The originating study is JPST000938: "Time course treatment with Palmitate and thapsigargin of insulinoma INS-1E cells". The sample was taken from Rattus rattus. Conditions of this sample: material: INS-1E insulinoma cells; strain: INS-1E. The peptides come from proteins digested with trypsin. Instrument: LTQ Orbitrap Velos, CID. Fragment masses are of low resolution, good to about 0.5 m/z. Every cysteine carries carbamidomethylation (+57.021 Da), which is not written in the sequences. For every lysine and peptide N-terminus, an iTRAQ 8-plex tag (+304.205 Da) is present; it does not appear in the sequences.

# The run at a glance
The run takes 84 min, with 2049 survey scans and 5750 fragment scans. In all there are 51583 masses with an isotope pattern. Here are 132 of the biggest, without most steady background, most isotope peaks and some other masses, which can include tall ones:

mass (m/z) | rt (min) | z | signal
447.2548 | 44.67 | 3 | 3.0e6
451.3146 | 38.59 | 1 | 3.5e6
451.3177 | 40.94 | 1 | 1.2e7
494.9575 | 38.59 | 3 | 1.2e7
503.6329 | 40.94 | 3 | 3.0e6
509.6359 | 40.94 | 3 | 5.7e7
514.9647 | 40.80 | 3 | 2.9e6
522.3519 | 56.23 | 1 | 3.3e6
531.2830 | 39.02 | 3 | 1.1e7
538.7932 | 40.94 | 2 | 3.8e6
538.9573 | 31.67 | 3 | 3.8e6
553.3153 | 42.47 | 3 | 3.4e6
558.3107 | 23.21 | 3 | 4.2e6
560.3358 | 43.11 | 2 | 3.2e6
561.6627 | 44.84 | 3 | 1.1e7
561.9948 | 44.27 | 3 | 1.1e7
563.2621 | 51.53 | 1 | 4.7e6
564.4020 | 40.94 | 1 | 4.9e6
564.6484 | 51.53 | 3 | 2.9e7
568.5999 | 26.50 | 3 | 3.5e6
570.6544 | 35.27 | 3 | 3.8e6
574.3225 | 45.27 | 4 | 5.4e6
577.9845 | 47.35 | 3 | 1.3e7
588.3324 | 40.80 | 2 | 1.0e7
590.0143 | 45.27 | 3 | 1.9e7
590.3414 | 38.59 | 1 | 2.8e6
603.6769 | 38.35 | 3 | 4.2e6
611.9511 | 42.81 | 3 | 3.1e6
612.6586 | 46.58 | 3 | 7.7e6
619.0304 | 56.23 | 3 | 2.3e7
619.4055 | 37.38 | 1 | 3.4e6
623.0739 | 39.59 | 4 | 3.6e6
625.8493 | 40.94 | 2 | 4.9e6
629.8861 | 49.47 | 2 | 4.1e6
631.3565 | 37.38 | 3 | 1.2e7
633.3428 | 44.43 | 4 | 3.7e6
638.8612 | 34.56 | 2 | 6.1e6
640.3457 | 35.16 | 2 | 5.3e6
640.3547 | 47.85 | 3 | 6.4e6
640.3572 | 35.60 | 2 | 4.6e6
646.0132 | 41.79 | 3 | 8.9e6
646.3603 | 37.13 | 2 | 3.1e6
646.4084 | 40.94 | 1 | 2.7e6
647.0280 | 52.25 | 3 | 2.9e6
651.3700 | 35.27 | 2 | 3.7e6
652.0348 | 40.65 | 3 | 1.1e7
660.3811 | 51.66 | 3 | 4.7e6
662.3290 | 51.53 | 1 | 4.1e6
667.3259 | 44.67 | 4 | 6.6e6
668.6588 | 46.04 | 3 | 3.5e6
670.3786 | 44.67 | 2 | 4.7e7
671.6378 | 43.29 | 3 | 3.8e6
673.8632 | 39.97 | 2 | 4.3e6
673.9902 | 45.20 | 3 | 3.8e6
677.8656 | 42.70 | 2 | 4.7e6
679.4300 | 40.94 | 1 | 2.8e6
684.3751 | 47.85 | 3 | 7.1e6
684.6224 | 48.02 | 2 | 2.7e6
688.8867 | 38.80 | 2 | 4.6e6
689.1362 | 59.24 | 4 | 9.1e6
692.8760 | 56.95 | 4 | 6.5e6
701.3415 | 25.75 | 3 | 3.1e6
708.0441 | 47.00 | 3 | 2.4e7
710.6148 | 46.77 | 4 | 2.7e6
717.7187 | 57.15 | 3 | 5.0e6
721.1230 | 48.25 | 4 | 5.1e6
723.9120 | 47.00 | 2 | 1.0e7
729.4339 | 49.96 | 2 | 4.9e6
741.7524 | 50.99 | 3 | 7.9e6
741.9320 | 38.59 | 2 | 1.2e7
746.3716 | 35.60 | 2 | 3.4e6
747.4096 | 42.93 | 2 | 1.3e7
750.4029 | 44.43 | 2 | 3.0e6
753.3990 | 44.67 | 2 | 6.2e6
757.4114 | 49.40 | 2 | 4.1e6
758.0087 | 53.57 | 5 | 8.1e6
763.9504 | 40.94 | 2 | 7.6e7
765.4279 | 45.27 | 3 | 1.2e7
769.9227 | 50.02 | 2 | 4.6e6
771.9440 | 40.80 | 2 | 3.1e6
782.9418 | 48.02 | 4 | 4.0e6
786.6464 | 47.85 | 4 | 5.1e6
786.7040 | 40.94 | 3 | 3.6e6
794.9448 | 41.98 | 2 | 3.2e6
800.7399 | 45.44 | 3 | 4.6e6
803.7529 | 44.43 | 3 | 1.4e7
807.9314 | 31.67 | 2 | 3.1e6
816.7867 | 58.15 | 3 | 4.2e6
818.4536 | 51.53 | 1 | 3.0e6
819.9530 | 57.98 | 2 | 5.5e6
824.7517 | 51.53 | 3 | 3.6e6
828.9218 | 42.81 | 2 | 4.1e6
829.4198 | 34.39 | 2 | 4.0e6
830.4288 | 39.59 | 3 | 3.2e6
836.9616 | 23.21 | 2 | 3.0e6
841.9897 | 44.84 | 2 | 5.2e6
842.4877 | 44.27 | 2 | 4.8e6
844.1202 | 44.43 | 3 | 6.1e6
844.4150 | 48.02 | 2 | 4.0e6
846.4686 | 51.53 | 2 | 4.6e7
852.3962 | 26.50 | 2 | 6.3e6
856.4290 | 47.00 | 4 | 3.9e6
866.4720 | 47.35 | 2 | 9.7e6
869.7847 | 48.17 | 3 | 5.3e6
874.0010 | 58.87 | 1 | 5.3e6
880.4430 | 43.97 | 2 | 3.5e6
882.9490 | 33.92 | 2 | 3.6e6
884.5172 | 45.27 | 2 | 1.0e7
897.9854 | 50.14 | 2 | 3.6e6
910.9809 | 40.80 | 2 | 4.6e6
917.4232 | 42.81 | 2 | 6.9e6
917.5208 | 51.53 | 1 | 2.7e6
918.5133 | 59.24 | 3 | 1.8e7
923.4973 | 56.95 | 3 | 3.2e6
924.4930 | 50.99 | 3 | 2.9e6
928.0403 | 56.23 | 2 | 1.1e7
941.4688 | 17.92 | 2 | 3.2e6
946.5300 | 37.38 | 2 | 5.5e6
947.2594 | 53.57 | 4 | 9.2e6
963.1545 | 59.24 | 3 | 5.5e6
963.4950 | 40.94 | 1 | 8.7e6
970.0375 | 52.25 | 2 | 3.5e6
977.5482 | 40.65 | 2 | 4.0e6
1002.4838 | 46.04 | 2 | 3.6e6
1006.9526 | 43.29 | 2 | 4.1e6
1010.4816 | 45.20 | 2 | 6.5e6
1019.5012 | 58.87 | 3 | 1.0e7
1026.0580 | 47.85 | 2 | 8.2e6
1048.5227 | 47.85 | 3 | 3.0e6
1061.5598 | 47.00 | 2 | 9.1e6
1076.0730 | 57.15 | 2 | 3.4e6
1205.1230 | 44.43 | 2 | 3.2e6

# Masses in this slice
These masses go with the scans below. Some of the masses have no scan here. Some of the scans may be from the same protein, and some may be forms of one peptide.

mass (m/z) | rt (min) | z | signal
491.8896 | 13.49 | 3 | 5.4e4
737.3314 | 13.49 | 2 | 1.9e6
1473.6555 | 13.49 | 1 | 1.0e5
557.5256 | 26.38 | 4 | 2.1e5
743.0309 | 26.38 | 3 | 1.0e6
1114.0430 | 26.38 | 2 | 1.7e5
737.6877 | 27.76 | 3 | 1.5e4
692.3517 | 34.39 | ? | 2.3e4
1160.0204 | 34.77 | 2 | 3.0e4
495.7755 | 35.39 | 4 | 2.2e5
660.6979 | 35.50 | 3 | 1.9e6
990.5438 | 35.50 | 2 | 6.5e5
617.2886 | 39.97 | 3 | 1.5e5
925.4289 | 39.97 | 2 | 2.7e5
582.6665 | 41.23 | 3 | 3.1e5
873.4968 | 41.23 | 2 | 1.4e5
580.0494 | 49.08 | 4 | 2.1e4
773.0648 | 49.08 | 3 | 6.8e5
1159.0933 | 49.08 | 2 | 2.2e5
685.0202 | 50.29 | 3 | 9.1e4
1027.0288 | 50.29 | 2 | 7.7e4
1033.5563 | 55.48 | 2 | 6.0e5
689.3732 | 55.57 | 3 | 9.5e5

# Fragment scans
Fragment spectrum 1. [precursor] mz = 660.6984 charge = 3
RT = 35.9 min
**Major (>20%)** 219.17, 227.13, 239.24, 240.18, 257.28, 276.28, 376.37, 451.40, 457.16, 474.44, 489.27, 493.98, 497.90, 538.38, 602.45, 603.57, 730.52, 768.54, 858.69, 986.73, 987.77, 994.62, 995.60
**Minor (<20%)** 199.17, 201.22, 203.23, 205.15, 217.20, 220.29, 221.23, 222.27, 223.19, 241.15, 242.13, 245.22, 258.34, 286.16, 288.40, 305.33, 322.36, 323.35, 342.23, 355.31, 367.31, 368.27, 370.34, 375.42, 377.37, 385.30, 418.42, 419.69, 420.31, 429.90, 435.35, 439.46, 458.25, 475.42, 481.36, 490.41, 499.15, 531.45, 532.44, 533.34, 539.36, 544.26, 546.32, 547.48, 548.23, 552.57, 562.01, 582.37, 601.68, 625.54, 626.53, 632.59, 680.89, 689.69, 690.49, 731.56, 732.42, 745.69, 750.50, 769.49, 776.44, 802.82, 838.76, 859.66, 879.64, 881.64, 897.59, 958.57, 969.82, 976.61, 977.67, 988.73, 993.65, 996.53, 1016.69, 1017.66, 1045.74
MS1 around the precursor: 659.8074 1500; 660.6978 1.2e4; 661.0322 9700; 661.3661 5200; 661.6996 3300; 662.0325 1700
Putative IDs: {"ALLQQQPEDDSK": "99%"}
Source protein: Signal recognition particle subunit SRP68 (Srp68, A0A8I6G2B2, Rattus norvegicus)
Peak annotations: y1 at 451.40 | y2 at 538.38 | y4 at 768.54 | y5 at 897.59 | y6 at 994.62 | y6²⁺ at 497.90 | y7²⁺ at 562.01 | b1 at 376.37 | b3 at 602.45 | b4 at 730.52 | b5 at 858.69 | b6 at 986.73 | b6²⁺ at 493.98 | y4-H2O at 750.50 | b1 isotope at 377.37 | y2 isotope at 539.36 | b3 isotope at 603.57 | b4 isotope at 731.56 | y4 isotope at 769.49 | b5 isotope at 859.66 | b6 isotope at 987.77 | y6 isotope at 995.60

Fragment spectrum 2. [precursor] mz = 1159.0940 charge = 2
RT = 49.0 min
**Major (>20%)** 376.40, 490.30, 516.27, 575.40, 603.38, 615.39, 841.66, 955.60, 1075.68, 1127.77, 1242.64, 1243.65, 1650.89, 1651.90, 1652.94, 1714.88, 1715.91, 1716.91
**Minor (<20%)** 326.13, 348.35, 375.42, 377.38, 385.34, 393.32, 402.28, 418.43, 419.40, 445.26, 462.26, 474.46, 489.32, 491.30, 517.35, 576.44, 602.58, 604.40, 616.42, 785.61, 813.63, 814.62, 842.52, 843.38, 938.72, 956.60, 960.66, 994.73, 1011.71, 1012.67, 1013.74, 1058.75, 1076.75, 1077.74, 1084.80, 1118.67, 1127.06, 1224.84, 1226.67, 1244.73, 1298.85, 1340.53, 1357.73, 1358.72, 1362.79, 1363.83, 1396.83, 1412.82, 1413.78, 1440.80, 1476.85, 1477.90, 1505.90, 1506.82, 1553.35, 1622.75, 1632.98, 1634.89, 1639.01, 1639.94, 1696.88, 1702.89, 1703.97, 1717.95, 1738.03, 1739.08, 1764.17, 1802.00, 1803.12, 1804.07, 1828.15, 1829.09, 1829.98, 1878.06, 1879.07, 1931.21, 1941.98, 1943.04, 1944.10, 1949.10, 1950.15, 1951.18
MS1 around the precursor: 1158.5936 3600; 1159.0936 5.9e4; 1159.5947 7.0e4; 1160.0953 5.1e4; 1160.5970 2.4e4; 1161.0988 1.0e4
Putative IDs: {"ANIPIM[Oxidation]DTGENPEVPFPR": "99%"}
Source protein: V-type proton ATPase 116 kDa subunit a 1 (Atp6v0a1, P25286, Rattus norvegicus)
Peak annotations: y3 at 419.40 | y4 at 516.27 | y5 at 615.39 | y7 at 841.66 | y8 at 955.60 | y11 at 1242.64 | y12 at 1357.73 | y15 at 1714.88 | y17 at 1941.98 | b1 at 376.40 | b2 at 490.30 | b3 at 603.38 | b5 at 813.63 | b6 at 960.66 | b7 at 1075.68 | b10 at 1362.79 | b11 at 1476.85 | b13 at 1702.89 | b14 at 1802.00 | y3-NH3 at 402.28 | y15-H2O at 1696.88 | b7-NH3 at 1058.75 | a1 at 348.35 | a3 at 575.40 | a5 at 785.61 | b1 isotope at 377.38 | b2 isotope at 491.30 | y4 isotope at 517.35 | b3 isotope at 604.40 | y5 isotope at 616.42 | b5 isotope at 814.62 | y8 isotope at 956.60 | b7 isotope at 1076.75 | y11 isotope at 1243.65 | y12 isotope at 1358.72 | b10 isotope at 1363.83 | b13 isotope at 1703.97 | b14 isotope at 1803.12 | y17 isotope at 1943.04

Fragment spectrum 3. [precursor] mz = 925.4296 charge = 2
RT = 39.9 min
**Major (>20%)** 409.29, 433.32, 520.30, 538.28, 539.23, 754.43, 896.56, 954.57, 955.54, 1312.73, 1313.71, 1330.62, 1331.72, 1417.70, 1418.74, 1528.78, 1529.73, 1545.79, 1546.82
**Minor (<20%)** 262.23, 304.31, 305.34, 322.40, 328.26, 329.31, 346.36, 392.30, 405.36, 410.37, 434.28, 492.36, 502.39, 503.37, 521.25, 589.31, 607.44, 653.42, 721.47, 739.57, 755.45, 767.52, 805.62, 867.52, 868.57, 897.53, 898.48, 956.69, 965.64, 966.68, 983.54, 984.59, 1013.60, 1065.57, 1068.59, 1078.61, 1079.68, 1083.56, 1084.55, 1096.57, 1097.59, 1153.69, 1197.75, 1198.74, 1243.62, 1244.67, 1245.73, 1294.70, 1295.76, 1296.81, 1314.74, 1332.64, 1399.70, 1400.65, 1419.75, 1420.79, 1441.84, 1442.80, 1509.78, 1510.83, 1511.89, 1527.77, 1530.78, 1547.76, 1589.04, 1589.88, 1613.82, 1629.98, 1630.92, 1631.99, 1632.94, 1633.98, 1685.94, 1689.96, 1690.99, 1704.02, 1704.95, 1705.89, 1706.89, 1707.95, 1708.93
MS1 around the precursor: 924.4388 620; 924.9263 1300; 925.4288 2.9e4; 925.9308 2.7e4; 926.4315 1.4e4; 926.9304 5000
Putative IDs: {"QSSCESITDEFSR": "99%"}
Source protein: A-kinase anchor protein SPHKAP (Sphkap, P0C6C0, Rattus norvegicus)
Peak annotations: y2 at 262.23 | y3 at 409.29 | y4 at 538.28 | y5 at 653.42 | y6 at 754.43 | y7 at 867.52 | y8 at 954.57 | y9 at 1083.56 | y10 at 1243.62 | y11 at 1330.62 | y12 at 1417.70 | b1 at 433.32 | b3 at 607.44 | b4 at 767.52 | b5 at 896.56 | b6 at 983.54 | b7 at 1096.57 | b8 at 1197.75 | b9 at 1312.73 | b10 at 1441.84 | y3-NH3 at 392.30 | y9-H2O at 1065.57 | y12-H2O at 1399.70 | b2-H2O at 502.39 | b3-H2O at 589.31 | b7-H2O at 1078.61 | b9-H2O at 1294.70 | b9-NH3 at 1295.76 | a1 at 405.36 | a2 at 492.36 | a4 at 739.57 | a7 at 1068.59 | b2 or y4-H2O at 520.30 | y3 isotope at 410.37 | b1 isotope at 434.28 | y4 isotope at 539.23 | y6 isotope at 755.45 | b5 isotope at 897.53 | y8 isotope at 955.54 | b6 isotope at 984.59 | b7-H2O isotope at 1079.68 | y9 isotope at 1084.55 | b7 isotope at 1097.59 | b8 isotope at 1198.74 | y10 isotope at 1244.67 | b9-NH3 isotope at 1296.81 | b9 isotope at 1313.71 | y11 isotope at 1331.72 | y12 isotope at 1418.74 | b10 isotope at 1442.80

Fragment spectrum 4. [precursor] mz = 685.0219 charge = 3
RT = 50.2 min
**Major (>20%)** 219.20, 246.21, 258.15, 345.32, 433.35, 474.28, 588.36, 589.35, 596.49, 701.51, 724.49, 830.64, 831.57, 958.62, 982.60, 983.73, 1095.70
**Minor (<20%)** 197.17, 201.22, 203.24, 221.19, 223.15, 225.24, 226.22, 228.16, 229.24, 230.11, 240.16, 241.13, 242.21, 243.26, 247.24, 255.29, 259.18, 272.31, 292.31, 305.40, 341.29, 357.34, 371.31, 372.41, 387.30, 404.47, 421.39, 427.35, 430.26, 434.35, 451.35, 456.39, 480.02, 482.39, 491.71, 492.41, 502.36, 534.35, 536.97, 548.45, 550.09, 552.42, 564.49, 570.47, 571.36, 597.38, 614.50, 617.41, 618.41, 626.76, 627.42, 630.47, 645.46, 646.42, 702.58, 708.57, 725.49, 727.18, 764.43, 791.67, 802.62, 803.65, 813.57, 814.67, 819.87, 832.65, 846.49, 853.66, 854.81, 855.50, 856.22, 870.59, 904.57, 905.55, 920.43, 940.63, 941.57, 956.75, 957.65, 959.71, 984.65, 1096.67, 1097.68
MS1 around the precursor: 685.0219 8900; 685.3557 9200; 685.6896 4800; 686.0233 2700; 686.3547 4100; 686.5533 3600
Putative IDs: {"QYQEEIQELNEVAR": "99%"}
Source protein: FGFR1 oncogene partner 2 homolog (Fgfr1op2, Q6TA25, Rattus norvegicus)
Peak annotations: y2 at 246.21 | y3 at 345.32 | y4 at 474.28 | y5 at 588.36 | y6 at 701.51 | y7 at 830.64 | y8 at 958.62 | y8²⁺ at 480.02 | b1 at 433.35 | b2 at 596.49 | b3 at 724.49 | b4 at 853.66 | b5 at 982.60 | b6 at 1095.70 | b12²⁺ at 904.57 | y2-NH3 at 229.24 | y4-H2O at 456.39 | y5-H2O at 570.47 | y5-NH3 at 571.36 | y8-NH3 at 941.57 | b1 isotope at 434.35 | y5 isotope at 589.35 | b2 isotope at 597.38 | y6 isotope at 702.58 | b3 isotope at 725.49 | y7 isotope at 831.57 | y8 isotope at 959.71 | b5 isotope at 983.73 | b6 isotope at 1096.67

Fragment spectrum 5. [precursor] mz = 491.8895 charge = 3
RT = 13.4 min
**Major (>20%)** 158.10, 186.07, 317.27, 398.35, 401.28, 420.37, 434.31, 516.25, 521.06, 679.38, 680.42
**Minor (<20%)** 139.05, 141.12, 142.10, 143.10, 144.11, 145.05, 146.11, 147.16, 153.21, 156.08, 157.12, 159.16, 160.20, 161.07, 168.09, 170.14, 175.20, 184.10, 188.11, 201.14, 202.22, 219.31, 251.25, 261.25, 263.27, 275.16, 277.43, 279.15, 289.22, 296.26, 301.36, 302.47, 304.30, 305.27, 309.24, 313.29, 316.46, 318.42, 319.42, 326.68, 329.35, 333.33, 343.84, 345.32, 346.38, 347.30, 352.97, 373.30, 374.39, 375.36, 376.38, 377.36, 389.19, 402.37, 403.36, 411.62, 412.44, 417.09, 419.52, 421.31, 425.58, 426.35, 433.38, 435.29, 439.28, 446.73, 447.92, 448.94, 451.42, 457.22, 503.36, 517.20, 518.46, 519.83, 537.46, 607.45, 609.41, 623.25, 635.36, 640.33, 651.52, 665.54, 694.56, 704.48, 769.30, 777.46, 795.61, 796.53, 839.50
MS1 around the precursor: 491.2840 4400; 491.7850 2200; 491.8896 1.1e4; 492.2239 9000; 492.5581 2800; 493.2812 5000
Putative IDs: {"ESNCYDPER": "99%"}
Source protein: Clathrin heavy chain 1 (Cltc, P11442, Rattus norvegicus)
Peak annotations: y1 at 175.20 | y2 at 304.30 | y3 at 401.28 | y4 at 516.25 | y5 at 679.38 | y6²⁺ at 420.37 | y8²⁺ at 521.06 | b1 at 434.31 | b3 at 635.36 | b4²⁺ at 398.35 | y1-NH3 at 158.10 | b2-H2O at 503.36 | b4-H2O²⁺ at 389.19 | y3 isotope at 402.37 | b1 isotope at 435.29 | y4 isotope at 517.20 | y5 isotope at 680.42

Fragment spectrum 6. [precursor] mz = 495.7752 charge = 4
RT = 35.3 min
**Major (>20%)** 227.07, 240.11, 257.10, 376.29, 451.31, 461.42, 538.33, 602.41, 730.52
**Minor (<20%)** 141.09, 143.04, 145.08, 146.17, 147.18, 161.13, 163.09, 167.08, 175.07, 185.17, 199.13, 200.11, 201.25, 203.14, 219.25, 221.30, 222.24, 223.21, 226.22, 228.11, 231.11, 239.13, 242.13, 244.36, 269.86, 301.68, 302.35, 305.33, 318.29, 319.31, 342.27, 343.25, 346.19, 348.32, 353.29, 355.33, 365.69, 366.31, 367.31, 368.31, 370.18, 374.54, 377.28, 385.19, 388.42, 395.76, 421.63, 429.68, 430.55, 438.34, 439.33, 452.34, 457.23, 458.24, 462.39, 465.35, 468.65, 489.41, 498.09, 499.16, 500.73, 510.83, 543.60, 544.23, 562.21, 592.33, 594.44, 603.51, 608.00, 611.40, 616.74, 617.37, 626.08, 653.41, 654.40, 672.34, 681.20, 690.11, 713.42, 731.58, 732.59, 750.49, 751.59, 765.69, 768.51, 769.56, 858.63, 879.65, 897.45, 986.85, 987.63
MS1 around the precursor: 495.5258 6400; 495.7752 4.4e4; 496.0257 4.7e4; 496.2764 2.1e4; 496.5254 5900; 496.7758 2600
Same neutral mass as scan 1, at another charge. The peaks in common include that scan's b1, b3, b4, y1, y2, y5 and y6²⁺.
Putative IDs: {"ALLQQQPEDDSK": "99%"}
Source protein: Signal recognition particle subunit SRP68 (Srp68, A0A8I6G2B2, Rattus norvegicus)
Peak annotations: y1 at 451.31 | y2 at 538.33 | y2²⁺ at 269.86 | y3 at 653.41 | y5 at 897.45 | y6²⁺ at 498.09 | y8²⁺ at 626.08 | b1 at 376.29 | b2 at 489.41 | b3 at 602.41 | b3²⁺ at 301.68 | b4 at 730.52 | b4²⁺ at 365.69 | a2 at 461.42 | b1 isotope at 377.28 | y1 isotope at 452.34 | b3 isotope at 603.51 | y3 isotope at 654.40 | b4 isotope at 731.58

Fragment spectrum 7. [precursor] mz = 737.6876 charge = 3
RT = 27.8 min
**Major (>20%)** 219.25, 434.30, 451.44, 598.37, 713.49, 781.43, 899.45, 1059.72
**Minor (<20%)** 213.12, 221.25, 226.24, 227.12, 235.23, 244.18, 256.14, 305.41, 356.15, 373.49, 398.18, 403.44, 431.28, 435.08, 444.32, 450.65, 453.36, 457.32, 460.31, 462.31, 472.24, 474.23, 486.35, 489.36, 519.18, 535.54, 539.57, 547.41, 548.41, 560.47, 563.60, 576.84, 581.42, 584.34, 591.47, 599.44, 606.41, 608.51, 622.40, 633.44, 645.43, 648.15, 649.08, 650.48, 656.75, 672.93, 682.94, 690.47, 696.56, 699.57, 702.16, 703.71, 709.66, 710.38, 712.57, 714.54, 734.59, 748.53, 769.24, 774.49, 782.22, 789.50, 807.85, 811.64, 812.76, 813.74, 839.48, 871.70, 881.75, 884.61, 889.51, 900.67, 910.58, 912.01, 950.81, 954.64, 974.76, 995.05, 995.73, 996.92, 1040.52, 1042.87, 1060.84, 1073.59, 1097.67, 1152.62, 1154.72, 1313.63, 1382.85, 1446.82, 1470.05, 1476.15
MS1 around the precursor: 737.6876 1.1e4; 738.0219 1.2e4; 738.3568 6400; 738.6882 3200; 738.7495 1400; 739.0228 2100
Putative IDs: {"ELSM[Oxidation]ENQCSVDM[Oxidation]K": "99%"}
Source protein: RING-type E3 ubiquitin transferase (Rc3h1, A0A8I5ZR20, Rattus norvegicus)
Peak annotations: y1 at 451.44 | y2 at 598.37 | y3 at 713.49 | y4 at 812.76 | y5 at 899.45 | y6 at 1059.72 | y10²⁺ at 789.50 | y12²⁺ at 889.51 | b1 at 434.30 | b2 at 547.41 | b4 at 781.43 | b5 at 910.58 | b7 at 1152.62 | b8²⁺ at 656.75 | y2-NH3 at 581.42 | a3 at 606.41 | y2 isotope at 599.44 | y3 isotope at 714.54 | y4 isotope at 813.74 | y6 isotope at 1060.84

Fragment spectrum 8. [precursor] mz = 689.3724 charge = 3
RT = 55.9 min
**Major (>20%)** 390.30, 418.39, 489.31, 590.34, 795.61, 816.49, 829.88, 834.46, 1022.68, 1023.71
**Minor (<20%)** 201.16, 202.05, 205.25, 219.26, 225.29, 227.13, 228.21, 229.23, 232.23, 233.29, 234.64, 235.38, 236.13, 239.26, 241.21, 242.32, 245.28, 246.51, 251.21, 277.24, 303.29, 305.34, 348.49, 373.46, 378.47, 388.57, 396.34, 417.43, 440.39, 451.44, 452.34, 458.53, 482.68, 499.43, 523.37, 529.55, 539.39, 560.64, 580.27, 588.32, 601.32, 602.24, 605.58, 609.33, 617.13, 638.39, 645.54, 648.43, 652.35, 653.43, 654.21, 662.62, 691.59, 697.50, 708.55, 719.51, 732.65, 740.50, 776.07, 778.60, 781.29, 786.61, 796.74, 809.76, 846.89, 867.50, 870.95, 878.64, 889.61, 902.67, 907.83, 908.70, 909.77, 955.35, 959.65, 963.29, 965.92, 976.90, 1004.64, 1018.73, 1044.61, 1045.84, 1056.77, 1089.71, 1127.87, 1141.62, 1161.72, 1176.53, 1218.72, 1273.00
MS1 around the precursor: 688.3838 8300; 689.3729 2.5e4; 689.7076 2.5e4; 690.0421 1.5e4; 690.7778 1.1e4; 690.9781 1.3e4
Putative IDs: {"ITFEINPLDETVSQR": "99%"}
Source protein: Vacuolar protein sorting 13 homolog A (Vps13a, A0A8I5ZVN0, Rattus norvegicus)
Peak annotations: y2 at 303.29 | y3 at 390.30 | y4 at 489.31 | y4²⁺ at 245.28 | y5 at 590.34 | y6 at 719.51 | y7 at 834.46 | y9 at 1044.61 | b1 at 418.39 | b4 at 795.61 | b5 at 908.70 | b6 at 1022.68 | b7²⁺ at 560.64 | b8²⁺ at 617.13 | y10-NH3 at 1141.62 | b3-H2O at 648.43 | b6-H2O at 1004.64 | b4 isotope at 796.74 | b5 isotope at 909.77 | b6 isotope at 1023.71

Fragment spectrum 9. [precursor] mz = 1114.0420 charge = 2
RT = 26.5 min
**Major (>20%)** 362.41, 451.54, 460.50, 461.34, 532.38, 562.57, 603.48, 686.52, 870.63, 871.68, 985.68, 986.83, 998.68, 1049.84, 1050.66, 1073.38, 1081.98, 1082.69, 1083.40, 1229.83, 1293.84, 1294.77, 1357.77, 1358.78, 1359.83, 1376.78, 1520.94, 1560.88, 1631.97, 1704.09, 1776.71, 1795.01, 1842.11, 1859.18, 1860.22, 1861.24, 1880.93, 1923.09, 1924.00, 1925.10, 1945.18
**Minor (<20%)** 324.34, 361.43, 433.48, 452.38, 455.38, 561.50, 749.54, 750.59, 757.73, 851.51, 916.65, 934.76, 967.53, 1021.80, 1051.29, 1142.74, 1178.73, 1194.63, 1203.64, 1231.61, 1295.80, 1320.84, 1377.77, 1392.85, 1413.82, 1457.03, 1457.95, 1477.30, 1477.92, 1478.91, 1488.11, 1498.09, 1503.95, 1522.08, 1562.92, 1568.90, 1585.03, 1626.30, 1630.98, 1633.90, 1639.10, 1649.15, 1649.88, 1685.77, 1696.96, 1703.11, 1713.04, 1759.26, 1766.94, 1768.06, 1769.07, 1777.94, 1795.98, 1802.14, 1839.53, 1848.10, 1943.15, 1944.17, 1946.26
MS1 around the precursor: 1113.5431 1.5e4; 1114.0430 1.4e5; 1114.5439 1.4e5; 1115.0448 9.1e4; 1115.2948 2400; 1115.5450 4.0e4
Putative IDs: {"GVAAM[Oxidation]TM[Oxidation]DEDYQQK": "99%"}
Source protein: Vacuolar protein sorting 13 homolog A (Vps13a, A0A8I5ZVN0, Rattus norvegicus)
Peak annotations: y1 at 451.54 | y4 at 870.63 | y5 at 985.68 | y7 at 1229.83 | y8 at 1376.78 | y9 at 1477.92 | y12 at 1766.94 | b1 at 362.41 | b2 at 461.34 | b3 at 532.38 | b4 at 603.48 | b5 at 750.59 | b6 at 851.51 | b7 at 998.68 | b10 at 1357.77 | b11 at 1520.94 | b13 at 1776.71 | y2-H2O at 561.50 | a2 or y1-H2O at 433.48 | y1 isotope at 452.38 | y4 isotope at 871.68 | b10 isotope at 1358.78 | y8 isotope at 1377.77 | b11 isotope at 1522.08

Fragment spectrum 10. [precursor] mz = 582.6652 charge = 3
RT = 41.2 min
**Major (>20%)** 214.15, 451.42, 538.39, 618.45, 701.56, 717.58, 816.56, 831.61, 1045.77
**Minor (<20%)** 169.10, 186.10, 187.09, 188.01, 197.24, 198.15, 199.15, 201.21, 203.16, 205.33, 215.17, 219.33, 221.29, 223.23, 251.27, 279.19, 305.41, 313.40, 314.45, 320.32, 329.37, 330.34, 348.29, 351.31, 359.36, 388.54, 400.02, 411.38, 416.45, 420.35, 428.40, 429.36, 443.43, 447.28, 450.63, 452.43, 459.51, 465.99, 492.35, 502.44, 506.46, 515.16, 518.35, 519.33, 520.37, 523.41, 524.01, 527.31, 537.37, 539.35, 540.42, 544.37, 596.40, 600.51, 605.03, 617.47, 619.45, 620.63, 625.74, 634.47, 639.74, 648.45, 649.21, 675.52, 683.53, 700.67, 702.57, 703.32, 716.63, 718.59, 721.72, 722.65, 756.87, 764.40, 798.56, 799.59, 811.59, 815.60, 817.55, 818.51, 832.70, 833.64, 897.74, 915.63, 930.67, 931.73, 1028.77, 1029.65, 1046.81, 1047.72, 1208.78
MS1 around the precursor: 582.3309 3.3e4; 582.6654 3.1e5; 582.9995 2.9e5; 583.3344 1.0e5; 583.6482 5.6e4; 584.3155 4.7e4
Putative IDs: {"DVVVNVDYSK": "99%"}
Source protein: Solute carrier family 12 member 2 (Slc12a2, E9PTX9, Rattus norvegicus)
Peak annotations: y1 at 451.42 | y2 at 538.39 | y3 at 701.56 | y3²⁺ at 351.31 | y4 at 816.56 | y5 at 915.63 | y6 at 1029.65 | b1 at 420.35 | b2 at 519.33 | b3 at 618.45 | b4 at 717.58 | b5 at 831.61 | b5²⁺ at 416.45 | b6 at 930.67 | b6²⁺ at 465.99 | b7 at 1045.77 | b8 at 1208.78 | b8²⁺ at 605.03 | b9²⁺ at 648.45 | y3-H2O at 683.53 | y4-H2O at 798.56 | y1 isotope at 452.43 | y2 isotope at 539.35 | b3 isotope at 619.45 | y3 isotope at 702.57 | b4 isotope at 718.59 | y4 isotope at 817.55 | b5 isotope at 832.70 | b6 isotope at 931.73 | b7 isotope at 1046.81

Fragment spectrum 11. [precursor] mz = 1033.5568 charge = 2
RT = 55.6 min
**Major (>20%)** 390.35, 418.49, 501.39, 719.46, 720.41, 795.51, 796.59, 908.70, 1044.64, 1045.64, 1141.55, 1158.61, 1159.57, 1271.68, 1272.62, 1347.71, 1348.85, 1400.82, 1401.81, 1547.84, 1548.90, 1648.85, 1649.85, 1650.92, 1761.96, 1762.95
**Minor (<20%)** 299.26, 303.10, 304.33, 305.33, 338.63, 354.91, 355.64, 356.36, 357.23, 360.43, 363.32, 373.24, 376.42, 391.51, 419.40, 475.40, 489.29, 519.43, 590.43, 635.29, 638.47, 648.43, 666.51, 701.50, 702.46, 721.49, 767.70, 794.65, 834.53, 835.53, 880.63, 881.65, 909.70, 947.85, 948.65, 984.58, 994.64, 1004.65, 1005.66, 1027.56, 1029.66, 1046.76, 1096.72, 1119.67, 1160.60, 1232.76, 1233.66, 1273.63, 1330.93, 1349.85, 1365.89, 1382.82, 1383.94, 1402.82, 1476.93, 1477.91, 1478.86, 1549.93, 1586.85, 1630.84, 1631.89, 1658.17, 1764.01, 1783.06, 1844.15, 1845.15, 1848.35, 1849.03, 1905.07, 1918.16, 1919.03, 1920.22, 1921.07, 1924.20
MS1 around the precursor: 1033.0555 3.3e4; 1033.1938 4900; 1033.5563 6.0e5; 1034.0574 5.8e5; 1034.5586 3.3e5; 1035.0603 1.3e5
The same neutral mass as scan 8, in a different charge state and at about the same time. The peaks in common include that scan's b1, b4, b5, y4, y5, y6, y7 and y9.
Putative IDs: {"ITFEINPLDETVSQR": "99%"}
Source protein: Vacuolar protein sorting 13 homolog A (Vps13a, A0A8I5ZVN0, Rattus norvegicus)
Peak annotations: y4 at 489.29 | y5 at 590.43 | y6 at 719.46 | y7 at 834.53 | y9 at 1044.64 | y10 at 1158.61 | y11 at 1271.68 | y12 at 1400.82 | y13 at 1547.84 | y14 at 1648.85 | b1 at 418.49 | b2 at 519.43 | b3 at 666.51 | b4 at 795.51 | b5 at 908.70 | b7 at 1119.67 | b8 at 1232.76 | b9 at 1347.71 | b10 at 1476.93 | y3-NH3 at 373.24 | y9-NH3 at 1027.56 | y10-NH3 at 1141.55 | y12-H2O at 1382.82 | y14-H2O at 1630.84 | b2-H2O at 501.39 | b3-H2O at 648.43 | b6-H2O at 1004.65 | b6-NH3 at 1005.66 | b9-NH3 at 1330.93 | a3 at 638.47 | a5 at 880.63 | a6 at 994.64 | a1 or y3 at 390.35 | b1 isotope at 419.40 | y6 isotope at 720.41 | b4 isotope at 796.59 | b5 isotope at 909.70 | y9 isotope at 1045.64 | y10 isotope at 1159.57 | y11 isotope at 1272.62 | b9 isotope at 1348.85 | y12 isotope at 1401.81 | b10 isotope at 1477.91 | y13 isotope at 1548.90 | y14 isotope at 1649.85

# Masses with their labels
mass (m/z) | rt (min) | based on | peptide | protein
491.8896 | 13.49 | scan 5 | ESNCYDPER | Cltc
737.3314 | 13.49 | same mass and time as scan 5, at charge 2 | ESNCYDPER | Cltc
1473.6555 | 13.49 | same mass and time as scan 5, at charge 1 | ESNCYDPER | Cltc
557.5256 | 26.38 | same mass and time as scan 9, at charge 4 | GVAAM[Oxidation]TM[Oxidation]DEDYQQK | Vps13a
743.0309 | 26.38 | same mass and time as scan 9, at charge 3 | GVAAM[Oxidation]TM[Oxidation]DEDYQQK | Vps13a
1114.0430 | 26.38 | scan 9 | GVAAM[Oxidation]TM[Oxidation]DEDYQQK | Vps13a
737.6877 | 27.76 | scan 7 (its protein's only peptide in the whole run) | ELSM[Oxidation]ENQCSVDM[Oxidation]K | Rc3h1 (rests on one peptide)
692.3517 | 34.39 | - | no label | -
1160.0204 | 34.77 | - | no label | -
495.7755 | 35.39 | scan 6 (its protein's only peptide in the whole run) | ALLQQQPEDDSK | Srp68 (rests on one peptide)
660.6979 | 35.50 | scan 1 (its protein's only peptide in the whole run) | ALLQQQPEDDSK | Srp68 (rests on one peptide)
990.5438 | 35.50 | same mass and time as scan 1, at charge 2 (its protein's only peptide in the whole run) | ALLQQQPEDDSK | Srp68 (rests on one peptide)
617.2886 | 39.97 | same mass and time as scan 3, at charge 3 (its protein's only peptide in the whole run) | QSSCESITDEFSR | Sphkap (rests on one peptide)
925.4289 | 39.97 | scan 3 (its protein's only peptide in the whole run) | QSSCESITDEFSR | Sphkap (rests on one peptide)
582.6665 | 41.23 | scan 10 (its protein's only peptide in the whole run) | DVVVNVDYSK | Slc12a2 (rests on one peptide)
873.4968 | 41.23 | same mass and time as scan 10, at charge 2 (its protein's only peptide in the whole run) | DVVVNVDYSK | Slc12a2 (rests on one peptide)
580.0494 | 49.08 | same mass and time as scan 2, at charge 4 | ANIPIM[Oxidation]DTGENPEVPFPR | Atp6v0a1
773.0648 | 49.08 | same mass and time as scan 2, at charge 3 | ANIPIM[Oxidation]DTGENPEVPFPR | Atp6v0a1
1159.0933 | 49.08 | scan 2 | ANIPIM[Oxidation]DTGENPEVPFPR | Atp6v0a1
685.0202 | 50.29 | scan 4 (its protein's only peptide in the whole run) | QYQEEIQELNEVAR | Fgfr1op2 (rests on one peptide)
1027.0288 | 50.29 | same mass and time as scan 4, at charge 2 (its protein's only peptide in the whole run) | QYQEEIQELNEVAR | Fgfr1op2 (rests on one peptide)
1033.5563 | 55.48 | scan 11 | ITFEINPLDETVSQR | Vps13a
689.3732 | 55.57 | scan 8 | ITFEINPLDETVSQR | Vps13a

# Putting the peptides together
- Scans 8, 9 and 11: 2 peptides of Vacuolar protein sorting 13 homolog A (Vps13a, A0A8I5ZVN0, Rattus norvegicus). These scans cover residues 565-579 and 3270-3283 of its 3456 residues.